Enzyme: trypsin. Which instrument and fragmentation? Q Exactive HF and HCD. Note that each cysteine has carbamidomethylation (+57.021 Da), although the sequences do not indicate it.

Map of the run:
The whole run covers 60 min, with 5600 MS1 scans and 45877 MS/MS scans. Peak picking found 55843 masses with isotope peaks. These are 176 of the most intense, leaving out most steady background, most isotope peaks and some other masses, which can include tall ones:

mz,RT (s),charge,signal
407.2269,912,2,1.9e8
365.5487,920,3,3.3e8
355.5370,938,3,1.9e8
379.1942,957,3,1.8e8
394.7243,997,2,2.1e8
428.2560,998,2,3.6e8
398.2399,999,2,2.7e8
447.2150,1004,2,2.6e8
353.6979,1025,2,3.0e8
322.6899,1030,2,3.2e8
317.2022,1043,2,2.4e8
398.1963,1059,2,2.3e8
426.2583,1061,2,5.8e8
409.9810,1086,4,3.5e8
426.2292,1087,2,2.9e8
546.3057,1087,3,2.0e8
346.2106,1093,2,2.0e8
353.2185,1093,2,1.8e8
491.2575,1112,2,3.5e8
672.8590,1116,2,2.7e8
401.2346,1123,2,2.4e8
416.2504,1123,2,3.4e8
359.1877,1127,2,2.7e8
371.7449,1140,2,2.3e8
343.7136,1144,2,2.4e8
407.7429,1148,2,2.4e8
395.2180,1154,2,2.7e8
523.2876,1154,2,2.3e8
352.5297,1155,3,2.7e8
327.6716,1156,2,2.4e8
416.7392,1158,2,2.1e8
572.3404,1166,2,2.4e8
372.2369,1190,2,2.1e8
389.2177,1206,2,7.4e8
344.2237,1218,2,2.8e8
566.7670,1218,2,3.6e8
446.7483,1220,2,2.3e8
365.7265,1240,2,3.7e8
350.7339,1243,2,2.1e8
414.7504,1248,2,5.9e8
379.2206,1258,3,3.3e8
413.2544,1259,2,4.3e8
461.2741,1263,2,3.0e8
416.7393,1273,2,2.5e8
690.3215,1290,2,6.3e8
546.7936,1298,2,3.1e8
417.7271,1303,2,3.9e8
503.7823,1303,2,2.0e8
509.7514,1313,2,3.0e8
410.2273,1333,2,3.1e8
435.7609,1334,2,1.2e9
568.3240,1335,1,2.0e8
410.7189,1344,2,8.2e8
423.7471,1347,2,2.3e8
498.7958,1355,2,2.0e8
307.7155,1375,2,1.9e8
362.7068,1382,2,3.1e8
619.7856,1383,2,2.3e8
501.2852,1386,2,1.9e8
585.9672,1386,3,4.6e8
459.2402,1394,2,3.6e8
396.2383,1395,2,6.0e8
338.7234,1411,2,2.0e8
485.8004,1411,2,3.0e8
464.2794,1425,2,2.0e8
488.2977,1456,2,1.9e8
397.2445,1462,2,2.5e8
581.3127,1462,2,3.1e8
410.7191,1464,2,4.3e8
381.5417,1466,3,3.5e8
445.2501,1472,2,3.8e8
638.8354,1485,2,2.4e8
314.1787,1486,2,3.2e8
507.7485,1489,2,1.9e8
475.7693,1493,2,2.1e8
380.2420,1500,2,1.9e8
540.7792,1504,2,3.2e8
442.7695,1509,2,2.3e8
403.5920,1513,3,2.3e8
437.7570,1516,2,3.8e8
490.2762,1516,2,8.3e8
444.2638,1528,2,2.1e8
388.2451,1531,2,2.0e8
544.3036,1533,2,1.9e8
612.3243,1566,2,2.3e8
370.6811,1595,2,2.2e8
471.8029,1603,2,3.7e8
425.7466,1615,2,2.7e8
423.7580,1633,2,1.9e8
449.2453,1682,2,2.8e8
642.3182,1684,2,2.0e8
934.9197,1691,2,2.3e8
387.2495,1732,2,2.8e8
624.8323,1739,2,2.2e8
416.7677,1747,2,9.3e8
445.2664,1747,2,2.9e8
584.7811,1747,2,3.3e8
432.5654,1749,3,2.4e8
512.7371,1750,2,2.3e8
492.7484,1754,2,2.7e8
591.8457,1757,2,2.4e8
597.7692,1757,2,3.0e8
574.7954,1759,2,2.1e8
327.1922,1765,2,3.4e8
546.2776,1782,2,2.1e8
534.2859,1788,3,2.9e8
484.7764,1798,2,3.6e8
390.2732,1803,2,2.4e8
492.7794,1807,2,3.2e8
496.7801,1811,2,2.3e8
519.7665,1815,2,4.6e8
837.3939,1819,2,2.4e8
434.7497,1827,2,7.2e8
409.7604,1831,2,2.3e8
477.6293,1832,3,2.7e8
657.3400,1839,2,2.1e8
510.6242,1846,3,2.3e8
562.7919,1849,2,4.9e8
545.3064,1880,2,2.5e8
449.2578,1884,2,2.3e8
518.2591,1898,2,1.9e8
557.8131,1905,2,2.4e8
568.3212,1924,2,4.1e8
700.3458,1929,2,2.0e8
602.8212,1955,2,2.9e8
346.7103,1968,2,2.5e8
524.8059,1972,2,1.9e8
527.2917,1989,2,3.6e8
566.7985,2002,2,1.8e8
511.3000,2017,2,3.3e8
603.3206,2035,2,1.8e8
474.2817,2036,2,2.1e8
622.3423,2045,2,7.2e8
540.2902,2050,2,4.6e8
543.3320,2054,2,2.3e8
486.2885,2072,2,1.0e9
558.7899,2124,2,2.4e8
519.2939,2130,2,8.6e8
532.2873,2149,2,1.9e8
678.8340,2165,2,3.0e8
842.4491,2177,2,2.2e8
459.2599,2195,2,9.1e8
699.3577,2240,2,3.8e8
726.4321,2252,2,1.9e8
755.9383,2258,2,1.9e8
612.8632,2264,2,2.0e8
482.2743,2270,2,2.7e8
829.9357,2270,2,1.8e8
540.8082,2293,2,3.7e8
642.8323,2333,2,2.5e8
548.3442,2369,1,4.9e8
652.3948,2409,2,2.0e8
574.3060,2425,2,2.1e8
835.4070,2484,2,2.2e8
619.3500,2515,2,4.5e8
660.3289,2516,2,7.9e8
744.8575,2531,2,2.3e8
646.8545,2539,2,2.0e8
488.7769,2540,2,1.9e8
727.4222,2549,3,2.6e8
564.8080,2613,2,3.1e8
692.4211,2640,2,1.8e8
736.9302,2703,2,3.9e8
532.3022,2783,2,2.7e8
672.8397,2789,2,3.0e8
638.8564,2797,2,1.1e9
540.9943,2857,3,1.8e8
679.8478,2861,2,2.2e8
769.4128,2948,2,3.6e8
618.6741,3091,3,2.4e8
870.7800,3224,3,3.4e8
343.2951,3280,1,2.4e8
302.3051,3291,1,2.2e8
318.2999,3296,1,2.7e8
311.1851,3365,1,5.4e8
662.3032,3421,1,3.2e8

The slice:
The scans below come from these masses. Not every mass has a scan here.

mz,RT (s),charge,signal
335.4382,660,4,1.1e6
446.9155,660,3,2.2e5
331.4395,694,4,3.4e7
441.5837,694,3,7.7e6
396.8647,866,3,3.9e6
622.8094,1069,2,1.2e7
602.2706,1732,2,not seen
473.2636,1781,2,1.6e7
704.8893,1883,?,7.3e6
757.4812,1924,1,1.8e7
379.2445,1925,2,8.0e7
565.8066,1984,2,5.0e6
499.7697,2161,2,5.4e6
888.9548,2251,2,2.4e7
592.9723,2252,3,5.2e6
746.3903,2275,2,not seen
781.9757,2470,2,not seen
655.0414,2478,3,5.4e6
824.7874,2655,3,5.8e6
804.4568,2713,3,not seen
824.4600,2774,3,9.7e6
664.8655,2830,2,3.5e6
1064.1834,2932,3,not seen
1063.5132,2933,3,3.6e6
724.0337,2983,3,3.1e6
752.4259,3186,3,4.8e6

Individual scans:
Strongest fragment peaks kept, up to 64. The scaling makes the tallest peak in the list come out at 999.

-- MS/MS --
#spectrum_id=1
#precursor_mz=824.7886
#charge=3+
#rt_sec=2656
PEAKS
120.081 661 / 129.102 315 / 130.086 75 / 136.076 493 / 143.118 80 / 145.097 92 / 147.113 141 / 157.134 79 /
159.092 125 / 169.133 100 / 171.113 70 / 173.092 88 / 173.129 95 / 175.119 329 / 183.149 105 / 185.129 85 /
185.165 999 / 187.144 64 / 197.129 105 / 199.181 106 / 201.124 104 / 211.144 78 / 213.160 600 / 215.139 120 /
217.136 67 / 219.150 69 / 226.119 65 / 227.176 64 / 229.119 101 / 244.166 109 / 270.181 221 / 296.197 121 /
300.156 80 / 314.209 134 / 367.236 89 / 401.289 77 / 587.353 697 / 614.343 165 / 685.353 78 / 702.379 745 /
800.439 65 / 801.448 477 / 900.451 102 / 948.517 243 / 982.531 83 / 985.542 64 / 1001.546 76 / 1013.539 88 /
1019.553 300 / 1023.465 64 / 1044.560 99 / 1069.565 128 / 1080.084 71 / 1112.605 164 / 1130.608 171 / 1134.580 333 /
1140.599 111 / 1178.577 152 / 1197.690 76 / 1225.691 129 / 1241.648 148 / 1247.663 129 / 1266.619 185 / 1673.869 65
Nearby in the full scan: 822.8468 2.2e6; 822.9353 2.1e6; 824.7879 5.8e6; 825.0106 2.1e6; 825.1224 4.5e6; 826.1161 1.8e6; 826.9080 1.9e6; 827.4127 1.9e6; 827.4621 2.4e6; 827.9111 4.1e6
Proposed peptide: VLTASGALRDQIIDAFVN(deam)GELIR
Match confidence: 99%
Annotation:
* 185.165 = a2
* 702.379 = y6
* 587.353 = y5
* 120.081 = immonium F
* 213.160 = b2
* 801.448 = y7
* 1134.580 = y10
* 175.119 = y1
* 1019.553 = y9
* 948.517 = y8
* 1130.608 = y21²⁺
* 1112.605 = b11
* 314.209 = b3
* 1225.691 = b12
* 1247.663 = y11
* 296.197 = b3-H2O
* 215.139 = LT internal
* 199.181 = II-CO internal
* 197.129 = LT-H2O internal
* 201.124 = ID-CO internal
* 229.119 = ID internal
* 1044.560 = y19²⁺
* 145.097 = TA-CO internal
* 367.236 = b4-H2O
* 173.092 = TA internal
* 185.129 = AL internal
* 300.156 = IDA internal
* 157.134 = AL-CO internal
* 685.353 = y6-NH3
* 401.289 = y3
* 1197.690 = a12
* 1001.546 = y9-H2O
* 1080.084 = y20²⁺
* 227.176 = II internal
* 187.144 = LT-CO internal

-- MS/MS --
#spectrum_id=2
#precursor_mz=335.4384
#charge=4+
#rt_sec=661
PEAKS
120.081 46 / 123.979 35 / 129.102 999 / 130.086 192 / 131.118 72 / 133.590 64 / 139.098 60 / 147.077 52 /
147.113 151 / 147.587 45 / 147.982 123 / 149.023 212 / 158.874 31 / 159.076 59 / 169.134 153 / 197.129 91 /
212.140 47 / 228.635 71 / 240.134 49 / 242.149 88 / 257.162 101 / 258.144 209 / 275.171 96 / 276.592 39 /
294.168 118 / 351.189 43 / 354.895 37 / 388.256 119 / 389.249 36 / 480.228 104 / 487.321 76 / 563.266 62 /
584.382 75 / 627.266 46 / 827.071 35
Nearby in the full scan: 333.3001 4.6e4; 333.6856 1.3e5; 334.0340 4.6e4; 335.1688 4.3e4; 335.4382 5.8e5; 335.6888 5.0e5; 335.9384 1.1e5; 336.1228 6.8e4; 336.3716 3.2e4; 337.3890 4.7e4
Proposed peptide: RHGEM(ox)KPVIQK
Match confidence: 99%
Annotation:
* 129.102 = y1-H2O
* 258.144 = y2-NH3
* 130.086 = y1-NH3
* 147.113 = y1
* 388.256 = y3
* 294.168 = b2
* 480.228 = b4
* 257.162 = y2-H2O
* 275.171 = y2
* 487.321 = y4
* 584.382 = y5
* 563.266 = b5-CH4SO
* 627.266 = b5
* 147.587 = b2²⁺
* 351.189 = b3

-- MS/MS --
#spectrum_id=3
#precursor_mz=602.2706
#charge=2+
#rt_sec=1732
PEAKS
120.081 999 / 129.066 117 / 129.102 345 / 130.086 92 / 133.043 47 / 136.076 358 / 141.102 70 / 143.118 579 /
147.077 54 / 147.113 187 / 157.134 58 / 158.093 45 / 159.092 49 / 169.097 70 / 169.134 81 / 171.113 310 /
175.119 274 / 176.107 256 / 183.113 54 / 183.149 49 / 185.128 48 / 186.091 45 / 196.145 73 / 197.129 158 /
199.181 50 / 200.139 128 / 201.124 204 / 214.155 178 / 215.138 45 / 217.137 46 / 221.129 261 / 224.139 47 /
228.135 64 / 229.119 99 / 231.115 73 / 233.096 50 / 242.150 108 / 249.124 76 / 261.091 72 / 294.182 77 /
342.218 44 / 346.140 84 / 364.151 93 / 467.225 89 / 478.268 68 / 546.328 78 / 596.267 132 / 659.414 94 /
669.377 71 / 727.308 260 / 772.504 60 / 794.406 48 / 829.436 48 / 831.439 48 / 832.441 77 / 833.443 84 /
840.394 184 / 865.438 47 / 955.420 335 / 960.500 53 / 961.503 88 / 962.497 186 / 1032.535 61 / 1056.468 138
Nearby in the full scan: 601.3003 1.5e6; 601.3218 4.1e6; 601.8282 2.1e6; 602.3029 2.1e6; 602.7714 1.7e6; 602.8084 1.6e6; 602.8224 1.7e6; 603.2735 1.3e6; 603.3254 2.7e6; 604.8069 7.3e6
Proposed peptide: FTDLMEYER
Match confidence: 99%
Annotation:
* 120.081 = immonium F
* 136.076 = immonium Y
* 955.420 = y7
* 175.119 = y1
* 221.129 = a2
* 727.308 = y5
* 201.124 = DL-CO internal
* 840.394 = y6
* 1056.468 = y8
* 596.267 = y4
* 229.119 = DL internal
* 364.151 = b3
* 467.225 = y3
* 346.140 = b3-H2O
* 249.124 = b2
* 231.115 = b2-H2O
* 261.091 = ME internal
* 233.096 = ME-CO internal
* 158.093 = y1-NH3

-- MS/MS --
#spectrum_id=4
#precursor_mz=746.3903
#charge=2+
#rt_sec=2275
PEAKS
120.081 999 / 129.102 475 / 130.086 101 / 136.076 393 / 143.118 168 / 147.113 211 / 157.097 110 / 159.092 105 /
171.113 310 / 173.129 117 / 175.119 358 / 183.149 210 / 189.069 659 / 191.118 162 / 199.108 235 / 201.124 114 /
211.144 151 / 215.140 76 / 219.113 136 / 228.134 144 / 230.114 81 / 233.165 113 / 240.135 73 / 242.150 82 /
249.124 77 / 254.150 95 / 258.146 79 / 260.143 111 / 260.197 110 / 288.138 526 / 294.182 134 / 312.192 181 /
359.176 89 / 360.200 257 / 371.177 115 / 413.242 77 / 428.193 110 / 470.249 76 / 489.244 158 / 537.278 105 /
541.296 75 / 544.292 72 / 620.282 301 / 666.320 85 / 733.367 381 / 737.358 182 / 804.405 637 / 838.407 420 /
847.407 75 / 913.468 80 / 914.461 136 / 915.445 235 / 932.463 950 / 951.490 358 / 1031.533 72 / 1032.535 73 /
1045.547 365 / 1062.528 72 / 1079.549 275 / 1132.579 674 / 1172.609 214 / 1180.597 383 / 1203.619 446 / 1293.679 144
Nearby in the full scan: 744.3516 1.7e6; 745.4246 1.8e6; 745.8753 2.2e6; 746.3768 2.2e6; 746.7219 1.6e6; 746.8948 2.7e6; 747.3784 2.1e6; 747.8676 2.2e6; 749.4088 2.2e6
Proposed peptide: TPLTQLTAEFSQR
Match confidence: 99%
Annotation:
* 120.081 = immonium F
* 838.407 = y7
* 1180.597 = y10
* 175.119 = y1
* 951.490 = y8
* 171.113 = a2
* 1079.549 = y9
* 199.108 = b2
* 737.358 = y6
* 312.192 = b3
* 1293.679 = y11
* 294.182 = b3-H2O
* 537.278 = y4
* 666.320 = y5
* 413.242 = b4
* 541.296 = b5
* 1062.528 = y9-NH3
Probable second peptide in the scan: MGVASIQALMEGQR [z=2] - b2 189.069, b3 288.138, b4 359.176, y3 360.200, y4 489.244, y5 620.282, y6 733.367, y7 804.405, y8 932.463, y9 1045.547, y10 1132.579, y11 1203.619

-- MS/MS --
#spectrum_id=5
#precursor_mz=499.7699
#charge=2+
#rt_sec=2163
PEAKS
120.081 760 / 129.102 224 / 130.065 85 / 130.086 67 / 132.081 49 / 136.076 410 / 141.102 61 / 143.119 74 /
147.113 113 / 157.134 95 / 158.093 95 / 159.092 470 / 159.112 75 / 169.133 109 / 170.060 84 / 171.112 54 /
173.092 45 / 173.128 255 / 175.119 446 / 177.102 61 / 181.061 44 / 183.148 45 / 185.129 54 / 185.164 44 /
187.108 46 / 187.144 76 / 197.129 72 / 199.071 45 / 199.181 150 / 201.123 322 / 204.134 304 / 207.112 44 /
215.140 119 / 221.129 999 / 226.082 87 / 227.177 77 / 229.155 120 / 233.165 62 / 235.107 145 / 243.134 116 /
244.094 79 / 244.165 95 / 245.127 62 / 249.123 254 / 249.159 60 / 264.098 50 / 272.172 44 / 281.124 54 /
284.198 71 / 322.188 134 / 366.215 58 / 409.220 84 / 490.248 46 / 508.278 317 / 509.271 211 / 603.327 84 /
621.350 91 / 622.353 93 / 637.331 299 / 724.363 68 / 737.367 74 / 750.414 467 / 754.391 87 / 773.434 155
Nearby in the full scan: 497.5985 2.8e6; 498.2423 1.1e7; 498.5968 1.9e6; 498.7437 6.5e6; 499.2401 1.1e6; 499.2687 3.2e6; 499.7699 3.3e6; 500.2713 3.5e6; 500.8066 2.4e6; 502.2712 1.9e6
Proposed peptide: TFLEVFSR
Match confidence: 99%
Annotation:
* 221.129 = a2
* 120.081 = immonium F
* 750.414 = y6
* 175.119 = y1
* 637.331 = y5
* 249.123 = b2
* 158.093 = y1-NH3
* 409.220 = y3
* 245.127 = y2-NH3

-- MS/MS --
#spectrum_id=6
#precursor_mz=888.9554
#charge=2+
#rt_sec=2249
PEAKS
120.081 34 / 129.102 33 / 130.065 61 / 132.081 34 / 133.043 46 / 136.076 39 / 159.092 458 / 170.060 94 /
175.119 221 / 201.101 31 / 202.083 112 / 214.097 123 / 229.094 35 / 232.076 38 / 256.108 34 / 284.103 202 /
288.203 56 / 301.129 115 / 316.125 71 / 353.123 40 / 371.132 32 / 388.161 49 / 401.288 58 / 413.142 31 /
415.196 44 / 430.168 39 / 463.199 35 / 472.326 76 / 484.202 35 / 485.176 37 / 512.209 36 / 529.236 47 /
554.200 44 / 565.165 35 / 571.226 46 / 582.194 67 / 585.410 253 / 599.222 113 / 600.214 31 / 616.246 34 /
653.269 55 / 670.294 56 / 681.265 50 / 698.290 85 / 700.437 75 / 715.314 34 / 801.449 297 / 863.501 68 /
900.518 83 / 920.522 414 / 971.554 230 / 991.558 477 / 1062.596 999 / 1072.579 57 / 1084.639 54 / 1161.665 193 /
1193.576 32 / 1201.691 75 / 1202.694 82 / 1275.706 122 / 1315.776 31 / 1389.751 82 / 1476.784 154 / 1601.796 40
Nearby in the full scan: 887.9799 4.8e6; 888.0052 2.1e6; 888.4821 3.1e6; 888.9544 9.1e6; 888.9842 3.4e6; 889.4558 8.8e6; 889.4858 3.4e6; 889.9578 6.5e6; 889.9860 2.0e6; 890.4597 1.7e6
Proposed peptide: WNSNNVAAGYDIALLR
Match confidence: 99%
Annotation:
* 1062.596 = y10
* 991.558 = y9
* 159.092 = immonium W
* 920.522 = y8
* 585.410 = y5
* 175.119 = y1
* 284.103 = b2-NH3
* 1161.665 = y11
* 1476.784 = y14
* 1275.706 = y12
* 301.129 = b2
* 599.222 = b5-NH3
* 202.083 = NS internal
* 698.290 = b6-NH3
* 1389.751 = y13
* 472.326 = y4
* 700.437 = y6
* 316.125 = NSN internal
* 863.501 = y7
* 401.288 = y3
* 288.203 = y2
* 388.161 = b3
* 415.196 = SNNV internal
* 430.168 = NSNN internal
* 136.076 = immonium Y
* 485.176 = b4-NH3
* 229.094 = NN internal
* 715.314 = b6
* 616.246 = b5
* 371.132 = b3-NH3

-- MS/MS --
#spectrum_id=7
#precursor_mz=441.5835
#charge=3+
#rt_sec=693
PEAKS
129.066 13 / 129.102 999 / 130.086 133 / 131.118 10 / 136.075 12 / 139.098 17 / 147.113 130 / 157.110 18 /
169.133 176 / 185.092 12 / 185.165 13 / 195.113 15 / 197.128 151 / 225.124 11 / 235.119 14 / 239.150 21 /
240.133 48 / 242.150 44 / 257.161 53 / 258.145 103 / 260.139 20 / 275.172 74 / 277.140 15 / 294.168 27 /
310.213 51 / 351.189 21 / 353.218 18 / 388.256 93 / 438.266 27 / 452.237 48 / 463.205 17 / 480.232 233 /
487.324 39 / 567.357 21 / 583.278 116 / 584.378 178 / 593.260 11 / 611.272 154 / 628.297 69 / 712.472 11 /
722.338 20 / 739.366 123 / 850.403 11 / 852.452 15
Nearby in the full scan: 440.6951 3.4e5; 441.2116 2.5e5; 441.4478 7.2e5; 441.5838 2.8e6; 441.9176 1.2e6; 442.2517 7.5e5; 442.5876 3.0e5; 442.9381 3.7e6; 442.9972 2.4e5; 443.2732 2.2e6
Compared with scan 2, this peptide measures about 16.00 Da lighter. Recurring here: scan 2's b2, b3, b4, y1, y2, y3, y4 and y5. Shifted by that mass: scan 2's b5 to 611.272.
Proposed peptide: RHGEMKPVIQK
Match confidence: 99%
Annotation:
* 129.102 = y1-H2O
* 480.232 = b4
* 584.378 = y5
* 169.133 = PV-CO internal
* 611.272 = b5
* 197.128 = PV internal
* 130.086 = y1-NH3
* 147.113 = y1
* 739.366 = b6
* 583.278 = a5
* 258.145 = y2-NH3
* 388.256 = y3
* 275.172 = y2
* 257.161 = y2-H2O
* 310.213 = PVI internal
* 452.237 = a4
* 242.150 = IQ internal
* 487.324 = y4
* 294.168 = b2
* 351.189 = b3
* 722.338 = b6-NH3
* 463.205 = b4-NH3
* 277.140 = b2-NH3
* 712.472 = y6
* 593.260 = b5-H2O

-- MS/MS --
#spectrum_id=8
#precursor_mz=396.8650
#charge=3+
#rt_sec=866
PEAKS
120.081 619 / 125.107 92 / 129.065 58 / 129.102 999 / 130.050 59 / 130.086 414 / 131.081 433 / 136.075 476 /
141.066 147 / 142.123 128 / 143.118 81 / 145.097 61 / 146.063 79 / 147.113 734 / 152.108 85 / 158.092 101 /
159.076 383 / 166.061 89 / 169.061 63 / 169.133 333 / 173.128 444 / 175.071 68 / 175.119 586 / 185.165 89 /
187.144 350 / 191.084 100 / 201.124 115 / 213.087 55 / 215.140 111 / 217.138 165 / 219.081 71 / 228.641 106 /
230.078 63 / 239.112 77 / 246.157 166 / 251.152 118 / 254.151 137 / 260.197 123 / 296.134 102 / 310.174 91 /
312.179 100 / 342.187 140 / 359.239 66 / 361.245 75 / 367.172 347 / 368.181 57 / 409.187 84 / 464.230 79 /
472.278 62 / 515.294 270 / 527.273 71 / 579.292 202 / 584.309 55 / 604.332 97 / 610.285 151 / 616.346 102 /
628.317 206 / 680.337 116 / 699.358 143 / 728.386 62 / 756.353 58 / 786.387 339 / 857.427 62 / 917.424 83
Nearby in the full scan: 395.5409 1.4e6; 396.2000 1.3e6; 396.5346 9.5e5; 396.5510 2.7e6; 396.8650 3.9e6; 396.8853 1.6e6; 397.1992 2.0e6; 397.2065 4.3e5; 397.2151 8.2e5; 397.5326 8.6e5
Proposed peptide: ASIMSATNTHR
Match confidence: 99%
Annotation:
* 175.119 = y1
* 131.081 = a2
* 159.076 = b2
* 786.387 = y7
* 628.317 = y5
* 141.066 = b2-H2O
* 699.358 = y6
* 254.151 = b3-H2O
* 158.092 = y1-NH3
* 312.179 = y2
* 917.424 = y8
* 527.273 = y4

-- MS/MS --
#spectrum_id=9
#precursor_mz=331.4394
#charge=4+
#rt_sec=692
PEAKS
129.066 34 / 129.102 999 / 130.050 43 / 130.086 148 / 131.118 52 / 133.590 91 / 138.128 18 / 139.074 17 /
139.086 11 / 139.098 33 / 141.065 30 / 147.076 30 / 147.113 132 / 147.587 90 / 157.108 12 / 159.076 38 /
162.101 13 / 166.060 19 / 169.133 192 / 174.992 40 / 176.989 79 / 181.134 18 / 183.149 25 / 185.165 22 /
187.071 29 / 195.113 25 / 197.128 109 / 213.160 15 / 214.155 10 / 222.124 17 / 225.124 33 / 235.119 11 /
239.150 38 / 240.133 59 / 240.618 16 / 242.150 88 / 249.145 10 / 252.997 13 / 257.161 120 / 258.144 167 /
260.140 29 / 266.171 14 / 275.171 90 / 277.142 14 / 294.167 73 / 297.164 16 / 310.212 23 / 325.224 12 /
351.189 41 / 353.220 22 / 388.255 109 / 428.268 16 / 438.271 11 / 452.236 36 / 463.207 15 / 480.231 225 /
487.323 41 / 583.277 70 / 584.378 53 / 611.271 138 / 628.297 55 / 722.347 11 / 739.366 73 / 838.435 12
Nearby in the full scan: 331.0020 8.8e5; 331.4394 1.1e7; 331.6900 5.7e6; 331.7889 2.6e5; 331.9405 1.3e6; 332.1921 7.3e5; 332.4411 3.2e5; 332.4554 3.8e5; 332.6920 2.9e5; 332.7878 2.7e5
Same neutral mass as scan 7, at another charge and at about the same time. The peaks in common include scan 7's b4, b5, b6, y1, y2, y3, y4 and y5.
Proposed peptide: RHGEMKPVIQK
Match confidence: 99%
Annotation:
* 129.102 = y1-H2O
* 480.231 = b4
* 258.144 = y2-NH3
* 130.086 = y1-NH3
* 611.271 = b5
* 147.113 = y1
* 257.161 = y2-H2O
* 388.255 = y3
* 147.587 = b2²⁺
* 275.171 = y2
* 294.167 = b2
* 739.366 = b6
* 583.277 = a5
* 584.378 = y5
* 487.323 = y4
* 351.189 = b3
* 452.236 = a4
* 310.212 = PVI internal
* 139.074 = b2-NH3²⁺
* 240.618 = b4²⁺
* 463.207 = b4-NH3
* 266.171 = a2
* 277.142 = b2-NH3
* 325.224 = KPV internal
* 438.271 = PVIQ internal

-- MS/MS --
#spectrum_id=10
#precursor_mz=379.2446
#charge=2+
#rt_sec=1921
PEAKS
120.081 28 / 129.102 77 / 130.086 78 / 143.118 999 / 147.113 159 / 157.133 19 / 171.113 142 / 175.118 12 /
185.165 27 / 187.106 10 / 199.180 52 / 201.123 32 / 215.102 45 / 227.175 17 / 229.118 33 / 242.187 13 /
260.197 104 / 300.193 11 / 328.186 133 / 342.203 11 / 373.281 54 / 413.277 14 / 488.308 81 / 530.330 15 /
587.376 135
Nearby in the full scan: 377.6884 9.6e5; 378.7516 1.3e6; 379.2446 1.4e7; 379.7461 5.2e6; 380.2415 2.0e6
Proposed peptide: GLVDLIK
Match confidence: 98%
Annotation:
* 143.118 = a2
* 147.113 = y1
* 171.113 = b2
* 587.376 = y5
* 328.186 = LVD internal
* 260.197 = y2
* 488.308 = y4
* 130.086 = y1-NH3
* 129.102 = y1-H2O
* 373.281 = y3
* 199.180 = LI-CO internal
* 215.102 = VD internal
* 229.118 = DL internal
* 201.123 = DL-CO internal
* 227.175 = LI internal
* 242.187 = a3
* 342.203 = DLI internal
* 187.106 = VD-CO internal

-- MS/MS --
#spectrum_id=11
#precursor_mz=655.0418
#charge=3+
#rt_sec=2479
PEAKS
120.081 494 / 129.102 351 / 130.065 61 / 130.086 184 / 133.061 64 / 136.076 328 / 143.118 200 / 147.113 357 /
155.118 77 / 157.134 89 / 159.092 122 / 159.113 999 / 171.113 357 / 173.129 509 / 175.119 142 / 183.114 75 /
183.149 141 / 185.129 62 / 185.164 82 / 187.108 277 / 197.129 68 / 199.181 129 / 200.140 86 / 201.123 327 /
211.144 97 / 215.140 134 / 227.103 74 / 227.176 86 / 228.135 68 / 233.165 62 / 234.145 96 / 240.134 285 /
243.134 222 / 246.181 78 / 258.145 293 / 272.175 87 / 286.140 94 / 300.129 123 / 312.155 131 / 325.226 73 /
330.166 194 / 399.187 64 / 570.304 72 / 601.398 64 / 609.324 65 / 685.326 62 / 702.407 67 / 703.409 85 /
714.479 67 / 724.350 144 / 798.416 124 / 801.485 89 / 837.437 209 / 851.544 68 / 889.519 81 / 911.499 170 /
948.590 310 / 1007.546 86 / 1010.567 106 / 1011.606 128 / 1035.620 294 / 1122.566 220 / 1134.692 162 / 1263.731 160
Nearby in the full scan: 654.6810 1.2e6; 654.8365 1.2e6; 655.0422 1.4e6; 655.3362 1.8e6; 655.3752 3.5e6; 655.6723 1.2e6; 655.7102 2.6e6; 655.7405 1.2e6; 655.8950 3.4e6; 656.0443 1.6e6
Proposed peptide: LGSLESIEVSPHLLELVK
Match confidence: 99%
Annotation:
* 147.113 = y1
* 171.113 = b2
* 129.102 = y1-H2O
* 948.590 = y8
* 1035.620 = y9
* 258.145 = b3
* 240.134 = b3-H2O
* 143.118 = a2
* 330.166 = SLE internal
* 130.086 = y1-NH3
* 1134.692 = y10
* 1263.731 = y11
* 312.155 = SLE-H2O internal
* 246.181 = y2
* 851.544 = y7
* 714.479 = y6
* 601.398 = y5

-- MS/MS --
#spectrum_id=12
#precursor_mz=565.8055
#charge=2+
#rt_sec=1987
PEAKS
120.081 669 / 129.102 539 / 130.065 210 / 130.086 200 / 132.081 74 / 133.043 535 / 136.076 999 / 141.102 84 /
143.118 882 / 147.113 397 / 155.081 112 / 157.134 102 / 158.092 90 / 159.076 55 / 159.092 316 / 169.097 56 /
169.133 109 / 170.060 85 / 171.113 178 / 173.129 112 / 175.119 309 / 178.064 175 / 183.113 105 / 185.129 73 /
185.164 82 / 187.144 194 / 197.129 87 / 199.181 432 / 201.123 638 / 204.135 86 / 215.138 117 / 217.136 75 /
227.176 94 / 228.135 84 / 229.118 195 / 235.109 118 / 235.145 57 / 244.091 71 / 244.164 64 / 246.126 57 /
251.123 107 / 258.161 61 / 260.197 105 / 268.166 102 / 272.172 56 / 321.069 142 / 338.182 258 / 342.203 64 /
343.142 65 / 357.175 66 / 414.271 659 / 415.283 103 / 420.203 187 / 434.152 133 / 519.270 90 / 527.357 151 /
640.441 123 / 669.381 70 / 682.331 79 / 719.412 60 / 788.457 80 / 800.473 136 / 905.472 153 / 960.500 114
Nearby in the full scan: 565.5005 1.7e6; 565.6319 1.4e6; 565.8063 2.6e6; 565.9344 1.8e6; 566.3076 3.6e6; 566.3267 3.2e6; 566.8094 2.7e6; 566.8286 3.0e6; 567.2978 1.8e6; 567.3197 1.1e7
Proposed peptide: GICCILPGIK
Match confidence: 99%
Annotation:
* 143.118 = a2
* 414.271 = y4
* 129.102 = y1-H2O
* 133.043 = immonium C(cam)
* 147.113 = y1
* 130.086 = y1-NH3
* 171.113 = b2
* 527.357 = y5
* 800.473 = y7
* 434.152 = ICC internal
* 640.441 = y6
* 960.500 = y8
* 260.197 = y2
* 268.166 = LPG internal

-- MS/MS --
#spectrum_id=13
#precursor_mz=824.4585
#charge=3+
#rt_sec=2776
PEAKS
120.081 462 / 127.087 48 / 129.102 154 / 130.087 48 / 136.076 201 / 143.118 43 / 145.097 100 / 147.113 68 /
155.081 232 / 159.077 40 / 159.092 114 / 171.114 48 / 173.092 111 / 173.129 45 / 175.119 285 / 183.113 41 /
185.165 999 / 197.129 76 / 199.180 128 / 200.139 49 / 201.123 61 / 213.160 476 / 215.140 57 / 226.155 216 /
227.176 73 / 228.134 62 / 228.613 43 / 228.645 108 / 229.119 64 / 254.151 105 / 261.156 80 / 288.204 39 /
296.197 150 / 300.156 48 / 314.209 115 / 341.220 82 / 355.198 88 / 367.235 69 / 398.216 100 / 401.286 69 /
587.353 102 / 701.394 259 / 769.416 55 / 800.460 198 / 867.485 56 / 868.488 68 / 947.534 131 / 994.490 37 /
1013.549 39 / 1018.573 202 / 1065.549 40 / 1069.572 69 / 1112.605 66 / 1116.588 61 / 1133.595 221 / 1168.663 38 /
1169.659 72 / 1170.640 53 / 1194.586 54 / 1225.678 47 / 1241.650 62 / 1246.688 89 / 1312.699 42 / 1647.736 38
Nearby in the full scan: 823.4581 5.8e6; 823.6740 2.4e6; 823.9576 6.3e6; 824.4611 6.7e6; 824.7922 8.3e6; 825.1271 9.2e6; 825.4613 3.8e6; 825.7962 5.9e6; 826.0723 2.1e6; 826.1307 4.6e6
Relative to scan 1, this peptide measures about 0.99 Da lighter. Recurring here: that scan's b2, b3, b11, b12, y1, y3 and y5. Moved by the same mass: that scan's y6 to 701.394, y7 to 800.460, y8 to 947.534, y9 to 1018.573, y10 to 1133.595.
Proposed peptide: VLTASGALRDQIIDAFVNGELIR
Match confidence: 99%
Annotation:
* 185.165 = a2
* 213.160 = b2
* 120.081 = immonium F
* 175.119 = y1
* 701.394 = y6
* 155.081 = TA-H2O internal
* 1133.595 = y10
* 1018.573 = y9
* 800.460 = y7
* 296.197 = b3-H2O
* 947.534 = y8
* 199.180 = II-CO internal
* 314.209 = b3
* 173.092 = TA internal
* 587.353 = y5
* 145.097 = TA-CO internal
* 1246.688 = y11
* 197.129 = LT-H2O internal
* 227.176 = II internal
* 401.286 = y3
* 367.235 = b4-H2O
* 1112.605 = b11
* 229.119 = ID internal
* 1116.588 = y10-NH3
* 201.123 = ID-CO internal
* 215.140 = LT internal
* 300.156 = IDA internal
* 1225.678 = b12
* 159.077 = AS internal
* 288.204 = y2

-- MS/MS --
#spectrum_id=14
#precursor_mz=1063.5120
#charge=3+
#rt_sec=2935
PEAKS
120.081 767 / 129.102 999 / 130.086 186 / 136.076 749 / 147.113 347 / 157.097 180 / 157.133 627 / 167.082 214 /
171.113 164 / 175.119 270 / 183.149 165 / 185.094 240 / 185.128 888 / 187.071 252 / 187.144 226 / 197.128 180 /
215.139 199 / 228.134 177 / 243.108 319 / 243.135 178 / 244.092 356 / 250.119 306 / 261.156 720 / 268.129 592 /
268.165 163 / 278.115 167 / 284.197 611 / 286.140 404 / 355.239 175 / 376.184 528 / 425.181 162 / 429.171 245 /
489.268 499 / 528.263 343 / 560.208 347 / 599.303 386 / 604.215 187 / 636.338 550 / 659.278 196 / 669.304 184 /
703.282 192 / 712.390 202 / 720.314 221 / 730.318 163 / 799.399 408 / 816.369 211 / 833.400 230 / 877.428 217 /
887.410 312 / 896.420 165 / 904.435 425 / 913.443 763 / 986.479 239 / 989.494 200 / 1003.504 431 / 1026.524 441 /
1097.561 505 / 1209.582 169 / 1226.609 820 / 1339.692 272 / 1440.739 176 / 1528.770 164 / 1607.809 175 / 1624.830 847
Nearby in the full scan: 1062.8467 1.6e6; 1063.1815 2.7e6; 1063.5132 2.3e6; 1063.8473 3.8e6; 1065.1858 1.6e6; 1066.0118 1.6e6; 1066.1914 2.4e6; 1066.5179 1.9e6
Proposed peptide: ALVANGCFAVGEGANM(ox)PSTIDAINYFLDNK
Match confidence: 90%
Annotation:
* 129.102 = y1-H2O
* 185.128 = b2
* 120.081 = immonium F
* 913.443 = y7
* 136.076 = immonium Y
* 261.156 = y2
* 157.133 = a2
* 284.197 = b3
* 268.129 = VGE-H2O internal
* 636.338 = y5
* 376.184 = y3
* 1097.561 = y9
* 489.268 = y4
* 1026.524 = y8
* 1003.504 = b10
* 904.435 = b9
* 799.399 = y6
* 286.140 = VGE internal
* 244.092 = GEG internal
* 147.113 = y1
* 243.108 = ANG internal
* 887.410 = b9-NH3
* 250.119 = NY-CO internal
* 187.071 = GE internal
* 185.094 = PS internal
* 986.479 = b10-NH3
* 833.400 = b8
* 187.144 = TI-CO internal
* 167.082 = PS-H2O internal
* 816.369 = b8-NH3
* 215.139 = TI internal
* 130.086 = y1-NH3
* 669.304 = b7-NH3
* 157.097 = VG internal
* 197.128 = TI-H2O internal
* 228.134 = IN internal
* 278.115 = NY internal
* 896.420 = y7-NH3
* 171.113 = VA internal
* 425.181 = NYF internal

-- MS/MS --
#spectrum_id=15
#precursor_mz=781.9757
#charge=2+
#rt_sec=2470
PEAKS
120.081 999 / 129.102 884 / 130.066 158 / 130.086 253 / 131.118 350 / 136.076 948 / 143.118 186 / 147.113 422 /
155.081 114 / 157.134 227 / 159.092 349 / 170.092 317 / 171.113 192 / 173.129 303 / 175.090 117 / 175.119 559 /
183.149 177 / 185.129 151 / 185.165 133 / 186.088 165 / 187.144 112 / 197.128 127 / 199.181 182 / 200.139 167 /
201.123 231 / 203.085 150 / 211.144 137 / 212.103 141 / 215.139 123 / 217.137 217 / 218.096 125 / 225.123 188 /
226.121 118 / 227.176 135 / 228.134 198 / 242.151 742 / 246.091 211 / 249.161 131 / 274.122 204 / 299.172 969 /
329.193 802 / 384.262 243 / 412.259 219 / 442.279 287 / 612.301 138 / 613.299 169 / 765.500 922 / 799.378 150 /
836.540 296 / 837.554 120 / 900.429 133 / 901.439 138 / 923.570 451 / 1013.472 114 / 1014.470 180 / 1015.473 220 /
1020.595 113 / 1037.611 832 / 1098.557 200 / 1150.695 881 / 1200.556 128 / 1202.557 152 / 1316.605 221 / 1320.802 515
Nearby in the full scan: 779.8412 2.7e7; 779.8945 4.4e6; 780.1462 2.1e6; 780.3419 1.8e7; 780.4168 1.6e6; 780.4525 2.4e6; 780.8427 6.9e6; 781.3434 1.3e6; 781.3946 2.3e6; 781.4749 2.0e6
Proposed peptide: LQGILNSAPLLLPGR picked at isotope +1
Match confidence: 99%
Annotation:
* 299.172 = b3
* 765.500 = y7
* 1150.695 = y11
* 1037.611 = y10
* 329.193 = y3
* 242.151 = b2
* 175.119 = y1
* 1320.802 = y13
* 923.570 = y9
* 836.540 = y8
* 442.279 = y4
* 384.262 = a4
* 412.259 = b4
* 228.134 = LN internal
* 171.113 = GI internal
* 225.123 = b2-NH3
* 143.118 = GI-CO internal
* 199.181 = IL-CO internal
* 183.149 = PL-CO internal
* 200.139 = LN-CO internal
* 186.088 = QG internal
* 211.144 = PL internal
* 227.176 = IL internal
* 155.081 = PG internal
* 1020.595 = y10-NH3

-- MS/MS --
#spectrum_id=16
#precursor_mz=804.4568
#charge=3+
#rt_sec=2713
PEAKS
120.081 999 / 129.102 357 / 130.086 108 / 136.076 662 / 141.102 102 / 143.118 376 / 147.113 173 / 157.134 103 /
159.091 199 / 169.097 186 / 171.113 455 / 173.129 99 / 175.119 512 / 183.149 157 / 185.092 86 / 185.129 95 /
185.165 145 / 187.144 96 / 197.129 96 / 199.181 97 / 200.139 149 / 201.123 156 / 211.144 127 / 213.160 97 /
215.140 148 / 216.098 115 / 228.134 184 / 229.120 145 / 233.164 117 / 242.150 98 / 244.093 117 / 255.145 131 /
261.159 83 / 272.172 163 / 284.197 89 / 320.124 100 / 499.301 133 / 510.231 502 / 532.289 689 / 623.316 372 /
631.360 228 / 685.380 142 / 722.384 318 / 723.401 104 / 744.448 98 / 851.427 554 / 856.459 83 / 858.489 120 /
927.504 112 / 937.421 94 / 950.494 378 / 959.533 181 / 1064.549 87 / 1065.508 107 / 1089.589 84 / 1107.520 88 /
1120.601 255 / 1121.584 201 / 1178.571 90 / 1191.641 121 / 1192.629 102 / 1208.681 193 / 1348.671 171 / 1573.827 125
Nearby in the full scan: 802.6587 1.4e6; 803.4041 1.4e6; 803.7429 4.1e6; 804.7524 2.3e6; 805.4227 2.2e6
Proposed peptide: KDLIYLQTNIPAIEIWPNIR picked at isotope +1
Match confidence: 80%
Annotation:
* 136.076 = immonium Y
* 175.119 = y1
* 159.091 = immonium W
* 1208.681 = y10
* 685.380 = y5
* 499.301 = y4
* 1191.641 = y10-NH3
* 927.504 = y7
* 1089.589 = b9

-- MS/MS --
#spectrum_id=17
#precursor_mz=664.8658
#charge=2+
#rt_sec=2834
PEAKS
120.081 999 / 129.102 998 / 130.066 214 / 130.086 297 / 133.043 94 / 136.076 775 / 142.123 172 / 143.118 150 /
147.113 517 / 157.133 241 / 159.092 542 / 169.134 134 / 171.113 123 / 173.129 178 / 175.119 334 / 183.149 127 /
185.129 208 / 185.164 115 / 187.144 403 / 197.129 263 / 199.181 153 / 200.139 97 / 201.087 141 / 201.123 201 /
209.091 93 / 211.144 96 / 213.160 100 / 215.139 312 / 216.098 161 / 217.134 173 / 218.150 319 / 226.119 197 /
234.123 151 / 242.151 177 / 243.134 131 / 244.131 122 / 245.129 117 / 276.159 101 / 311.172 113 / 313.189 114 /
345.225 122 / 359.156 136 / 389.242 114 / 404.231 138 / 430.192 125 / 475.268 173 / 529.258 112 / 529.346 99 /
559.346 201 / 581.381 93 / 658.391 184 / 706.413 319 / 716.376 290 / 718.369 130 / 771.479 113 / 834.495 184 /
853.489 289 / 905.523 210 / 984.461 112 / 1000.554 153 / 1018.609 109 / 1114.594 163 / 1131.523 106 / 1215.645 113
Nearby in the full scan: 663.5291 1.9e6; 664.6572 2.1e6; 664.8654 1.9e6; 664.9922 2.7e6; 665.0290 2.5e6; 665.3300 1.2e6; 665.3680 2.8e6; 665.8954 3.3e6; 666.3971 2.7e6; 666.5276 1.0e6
Proposed peptide: ITNFFFGLLEK
Match confidence: 99%
Annotation:
* 120.081 = immonium F
* 129.102 = y1-H2O
* 147.113 = y1
* 187.144 = a2
* 706.413 = y6
* 215.139 = b2
* 130.086 = y1-NH3
* 853.489 = y7
* 197.129 = b2-H2O
* 559.346 = y5
* 1114.594 = y9
* 1000.554 = y8
* 389.242 = y3
* 311.172 = b3-H2O
* 1215.645 = y10
* 276.159 = y2

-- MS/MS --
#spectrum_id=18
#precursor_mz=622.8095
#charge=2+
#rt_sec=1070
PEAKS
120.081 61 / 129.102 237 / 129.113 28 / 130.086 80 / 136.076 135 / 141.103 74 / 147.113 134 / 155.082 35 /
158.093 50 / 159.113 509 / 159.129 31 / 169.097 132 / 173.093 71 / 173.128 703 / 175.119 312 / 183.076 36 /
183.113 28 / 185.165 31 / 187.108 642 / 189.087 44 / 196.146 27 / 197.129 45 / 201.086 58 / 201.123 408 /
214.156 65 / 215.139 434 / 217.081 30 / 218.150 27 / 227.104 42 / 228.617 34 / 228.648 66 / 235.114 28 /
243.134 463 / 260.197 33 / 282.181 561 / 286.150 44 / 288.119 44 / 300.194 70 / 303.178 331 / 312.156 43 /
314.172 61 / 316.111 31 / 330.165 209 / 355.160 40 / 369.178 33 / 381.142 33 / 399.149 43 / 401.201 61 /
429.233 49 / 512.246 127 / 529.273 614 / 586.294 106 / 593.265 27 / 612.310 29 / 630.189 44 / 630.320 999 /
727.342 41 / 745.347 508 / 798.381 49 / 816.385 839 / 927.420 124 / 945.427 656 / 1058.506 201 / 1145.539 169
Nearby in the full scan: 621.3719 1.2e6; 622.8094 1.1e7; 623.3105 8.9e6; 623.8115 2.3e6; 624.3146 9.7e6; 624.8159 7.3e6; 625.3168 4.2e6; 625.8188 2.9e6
Proposed peptide: VSLEADTPEQR
Match confidence: 99%
Annotation:
* 630.320 = y5
* 816.385 = y7
* 173.128 = SL-CO internal
* 945.427 = y8
* 187.108 = b2
* 529.273 = y4
* 282.181 = b3-H2O
* 159.113 = a2
* 745.347 = y6
* 243.134 = LE internal
* 215.139 = LE-CO internal
* 201.123 = SL internal
* 303.178 = y2
* 175.119 = y1
* 330.165 = SLE internal
* 1058.506 = y9
* 1145.539 = y10
* 169.097 = b2-H2O
* 512.246 = y4-NH3
* 927.420 = y8-H2O
* 173.093 = EA-CO internal
* 300.194 = b3
* 314.172 = LEA internal
* 401.201 = SLEA internal
* 201.086 = EA internal
* 158.093 = y1-NH3
* 429.233 = b4
* 798.381 = y7-H2O
* 286.150 = y2-NH3
* 189.087 = DT-CO internal
* 288.119 = ADT internal
* 312.156 = SLE-H2O internal
* 227.104 = PE internal
* 727.342 = y6-H2O
* 355.160 = PEQ internal
* 183.076 = EA-H2O internal
* 316.111 = EAD internal
* 217.081 = DT internal
* 612.310 = y5-H2O
* 129.113 = immonium R
* 183.113 = SL-H2O internal

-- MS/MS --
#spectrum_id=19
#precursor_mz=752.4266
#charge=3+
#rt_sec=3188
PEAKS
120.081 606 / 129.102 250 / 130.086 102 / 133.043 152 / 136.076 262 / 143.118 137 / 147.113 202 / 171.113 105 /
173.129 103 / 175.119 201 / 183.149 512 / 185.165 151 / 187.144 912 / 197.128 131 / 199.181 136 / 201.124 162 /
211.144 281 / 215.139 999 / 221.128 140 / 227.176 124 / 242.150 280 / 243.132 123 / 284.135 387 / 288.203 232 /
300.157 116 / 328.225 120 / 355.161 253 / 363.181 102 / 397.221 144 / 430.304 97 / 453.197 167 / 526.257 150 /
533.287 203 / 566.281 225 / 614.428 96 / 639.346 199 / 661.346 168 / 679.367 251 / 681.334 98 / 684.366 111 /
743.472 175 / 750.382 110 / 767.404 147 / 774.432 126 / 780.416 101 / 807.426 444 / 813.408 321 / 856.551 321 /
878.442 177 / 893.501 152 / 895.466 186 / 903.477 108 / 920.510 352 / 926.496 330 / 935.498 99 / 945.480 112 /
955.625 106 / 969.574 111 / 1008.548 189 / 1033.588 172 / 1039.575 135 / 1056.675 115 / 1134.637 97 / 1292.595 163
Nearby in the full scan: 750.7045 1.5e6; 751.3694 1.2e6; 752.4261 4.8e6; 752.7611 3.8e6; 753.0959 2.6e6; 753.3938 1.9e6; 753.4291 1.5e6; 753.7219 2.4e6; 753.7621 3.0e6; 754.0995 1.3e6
Proposed peptide: TLLPPEELLQILQQIELHAG
Match confidence: 99%
Annotation:
* 215.139 = b2
* 187.144 = a2
* 284.135 = y3
* 679.367 = PPEELL internal
* 566.281 = PPEEL internal
* 639.346 = y6
* 1008.548 = y9
* 895.466 = y8
* 878.442 = y8-NH3
* 453.197 = PPEE internal
* 893.501 = b8
* 526.257 = y5
* 767.404 = y7
* 397.221 = y4
* 197.128 = b2-H2O
* 328.225 = b3
* 750.382 = y7-NH3
* 780.416 = b7
* 1134.637 = b10

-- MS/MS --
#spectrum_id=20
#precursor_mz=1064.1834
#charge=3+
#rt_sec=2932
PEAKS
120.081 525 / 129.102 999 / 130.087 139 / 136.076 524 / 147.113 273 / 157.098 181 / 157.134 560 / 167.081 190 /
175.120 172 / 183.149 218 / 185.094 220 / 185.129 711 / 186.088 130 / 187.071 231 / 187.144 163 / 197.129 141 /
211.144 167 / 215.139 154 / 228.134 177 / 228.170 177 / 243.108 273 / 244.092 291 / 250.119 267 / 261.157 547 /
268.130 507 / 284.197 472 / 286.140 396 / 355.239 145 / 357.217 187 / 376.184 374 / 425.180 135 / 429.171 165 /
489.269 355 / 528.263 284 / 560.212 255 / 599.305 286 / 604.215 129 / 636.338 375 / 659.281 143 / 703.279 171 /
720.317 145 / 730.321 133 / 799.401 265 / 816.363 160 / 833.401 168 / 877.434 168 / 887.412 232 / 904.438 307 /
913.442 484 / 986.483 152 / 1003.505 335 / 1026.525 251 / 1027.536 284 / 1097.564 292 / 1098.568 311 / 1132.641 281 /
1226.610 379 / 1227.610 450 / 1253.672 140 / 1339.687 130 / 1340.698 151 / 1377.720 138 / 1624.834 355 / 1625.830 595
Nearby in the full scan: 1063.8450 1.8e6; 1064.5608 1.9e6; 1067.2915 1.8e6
Proposed peptide: ALVANGCFAVGEGANM(ox)PSTIDAINYFLDNK picked at isotope +2
Match confidence: 85%
Lower-ranked matches: ALVANGCFAVGEGAN(deam)M(ox)PSTIDAINYFLDNK picked at isotope +1, probability 5%
A deamidated peptide is hard to tell from a heavier isotope of the unmodified one.
Annotation (best match):
* 129.102 = y1-H2O
* 185.129 = b2
* 157.134 = a2
* 261.157 = y2
* 120.081 = immonium F
* 136.076 = immonium Y
* 268.130 = VGE-H2O internal
* 913.442 = y7
* 284.197 = b3
* 286.140 = VGE internal
* 636.338 = y5
* 376.184 = y3
* 489.269 = y4
* 1003.505 = b10
* 1098.568 = y9 iso1
* 904.438 = b9
* 1097.564 = y9
* 244.092 = GEG internal
* 1027.536 = y8 iso1
* 243.108 = ANG internal
* 147.113 = y1
* 799.401 = y6
* 1026.525 = y8
* 887.412 = b9-NH3
* 187.071 = GE internal
* 185.094 = PS internal
* 167.081 = PS-H2O internal
* 157.098 = VG internal
* 228.134 = IN internal
* 833.401 = b8
* 187.144 = TI-CO internal
* 215.139 = TI internal
* 986.483 = b10-NH3
* 355.239 = b4
* 197.129 = TI-H2O internal
* 130.087 = y1-NH3
* 425.180 = NYF internal
* 186.088 = AN internal

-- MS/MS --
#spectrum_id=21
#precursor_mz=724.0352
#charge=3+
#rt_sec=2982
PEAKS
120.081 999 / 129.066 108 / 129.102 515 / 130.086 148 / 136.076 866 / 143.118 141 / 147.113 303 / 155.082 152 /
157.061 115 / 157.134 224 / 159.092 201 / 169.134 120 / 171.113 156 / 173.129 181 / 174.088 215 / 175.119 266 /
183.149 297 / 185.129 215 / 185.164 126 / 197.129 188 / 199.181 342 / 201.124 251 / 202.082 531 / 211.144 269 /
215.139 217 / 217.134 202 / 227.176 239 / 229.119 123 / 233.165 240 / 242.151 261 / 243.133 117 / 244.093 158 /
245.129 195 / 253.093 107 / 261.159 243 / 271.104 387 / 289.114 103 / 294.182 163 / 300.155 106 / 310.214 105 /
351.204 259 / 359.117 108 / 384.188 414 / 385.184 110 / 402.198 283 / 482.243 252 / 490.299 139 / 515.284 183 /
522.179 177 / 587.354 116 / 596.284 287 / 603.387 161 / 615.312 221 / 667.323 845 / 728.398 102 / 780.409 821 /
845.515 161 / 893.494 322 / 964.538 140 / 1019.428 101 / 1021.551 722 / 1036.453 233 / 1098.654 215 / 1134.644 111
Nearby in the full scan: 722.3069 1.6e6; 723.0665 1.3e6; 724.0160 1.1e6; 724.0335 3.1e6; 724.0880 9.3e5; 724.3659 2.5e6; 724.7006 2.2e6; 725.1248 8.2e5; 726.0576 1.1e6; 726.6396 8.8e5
Proposed peptide: NSSLIYDNEIGAIIANMGFK
Match confidence: 99%
Annotation:
* 120.081 = immonium F
* 136.076 = immonium Y
* 667.323 = y6
* 780.409 = y7
* 1021.551 = y10
* 202.082 = b2
* 129.102 = y1-H2O
* 384.188 = b4-H2O
* 271.104 = b3-H2O
* 199.181 = LI-CO internal
* 893.494 = y8
* 147.113 = y1
* 596.284 = y5
* 402.198 = b4
* 242.151 = IGA internal
* 351.204 = y3
* 482.243 = y4
* 201.124 = SL internal
* 227.176 = LI internal
* 1036.453 = b9
* 157.134 = AI-CO internal
* 215.139 = EI-CO internal
* 174.088 = a2
* 185.129 = AI internal
* 515.284 = b5
* 173.129 = SL-CO internal
* 294.182 = y2
* 244.093 = NE internal
* 171.113 = IG internal
* 130.086 = y1-NH3
* 143.118 = IG-CO internal
* 964.538 = y9
* 243.133 = EI internal
* 1134.644 = y11
* 129.066 = GA internal
* 359.117 = DNE internal
* 300.155 = EIG internal
* 289.114 = b3
* 1019.428 = b9-NH3

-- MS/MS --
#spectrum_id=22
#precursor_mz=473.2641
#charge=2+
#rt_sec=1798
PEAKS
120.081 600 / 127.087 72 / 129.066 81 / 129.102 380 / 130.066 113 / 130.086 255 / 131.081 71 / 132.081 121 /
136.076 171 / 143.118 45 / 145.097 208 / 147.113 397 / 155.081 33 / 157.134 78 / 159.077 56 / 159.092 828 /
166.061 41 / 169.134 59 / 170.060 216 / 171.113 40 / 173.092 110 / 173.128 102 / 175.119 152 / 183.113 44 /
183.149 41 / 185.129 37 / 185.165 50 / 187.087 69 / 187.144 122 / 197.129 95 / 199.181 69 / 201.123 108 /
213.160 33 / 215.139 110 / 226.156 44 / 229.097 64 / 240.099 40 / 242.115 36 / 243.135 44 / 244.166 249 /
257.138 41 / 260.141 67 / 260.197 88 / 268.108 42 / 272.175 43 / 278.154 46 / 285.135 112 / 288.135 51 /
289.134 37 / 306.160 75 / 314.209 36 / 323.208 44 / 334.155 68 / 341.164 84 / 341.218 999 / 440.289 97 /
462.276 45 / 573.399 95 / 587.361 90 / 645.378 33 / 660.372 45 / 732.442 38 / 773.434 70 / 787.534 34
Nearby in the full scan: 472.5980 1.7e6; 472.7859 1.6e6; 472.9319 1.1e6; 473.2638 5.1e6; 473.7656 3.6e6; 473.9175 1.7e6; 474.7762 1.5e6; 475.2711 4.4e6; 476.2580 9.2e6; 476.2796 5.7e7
Proposed peptide: ATWFVPPK
Match confidence: 98%
Annotation:
* 341.218 = y3
* 159.092 = immonium W
* 120.081 = immonium F
* 147.113 = y1
* 129.102 = y1-H2O
* 130.086 = y1-NH3
* 244.166 = y2
* 145.097 = a2
* 173.092 = b2
* 440.289 = y4
* 197.129 = VP internal
* 587.361 = y5
* 341.164 = b3-H2O
* 306.160 = WF-CO internal
* 773.434 = y6
* 334.155 = WF internal
* 260.141 = TW-CO internal
* 169.134 = VP-CO internal
* 288.135 = TW internal
* 226.156 = y2-H2O
* 323.208 = y3-H2O
* 155.081 = b2-H2O

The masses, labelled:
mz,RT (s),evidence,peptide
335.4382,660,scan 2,RHGEM(ox)KPVIQK
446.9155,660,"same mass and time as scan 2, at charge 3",RHGEM(ox)KPVIQK
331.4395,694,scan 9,RHGEMKPVIQK
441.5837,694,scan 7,RHGEMKPVIQK
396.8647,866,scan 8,ASIMSATNTHR
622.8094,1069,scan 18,VSLEADTPEQR
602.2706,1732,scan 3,FTDLMEYER
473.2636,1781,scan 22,ATWFVPPK
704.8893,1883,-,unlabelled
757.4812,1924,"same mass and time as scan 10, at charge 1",GLVDLIK
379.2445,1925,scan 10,GLVDLIK
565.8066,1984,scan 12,GICCILPGIK
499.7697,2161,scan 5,TFLEVFSR
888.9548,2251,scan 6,WNSNNVAAGYDIALLR
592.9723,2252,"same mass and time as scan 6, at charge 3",WNSNNVAAGYDIALLR
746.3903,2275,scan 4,TPLTQLTAEFSQR
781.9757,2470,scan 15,LQGILNSAPLLLPGR picked at isotope +1
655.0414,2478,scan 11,LGSLESIEVSPHLLELVK
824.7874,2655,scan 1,VLTASGALRDQIIDAFVN(deam)GELIR
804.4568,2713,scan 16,KDLIYLQTNIPAIEIWPNIR picked at isotope +1 (uncertain)
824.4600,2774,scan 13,VLTASGALRDQIIDAFVNGELIR
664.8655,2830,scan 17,ITNFFFGLLEK
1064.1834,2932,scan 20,ALVANGCFAVGEGANM(ox)PSTIDAINYFLDNK picked at isotope +2
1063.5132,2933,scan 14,ALVANGCFAVGEGANM(ox)PSTIDAINYFLDNK
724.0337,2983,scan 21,NSSLIYDNEIGAIIANMGFK
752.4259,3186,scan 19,TLLPPEELLQILQQIELHAG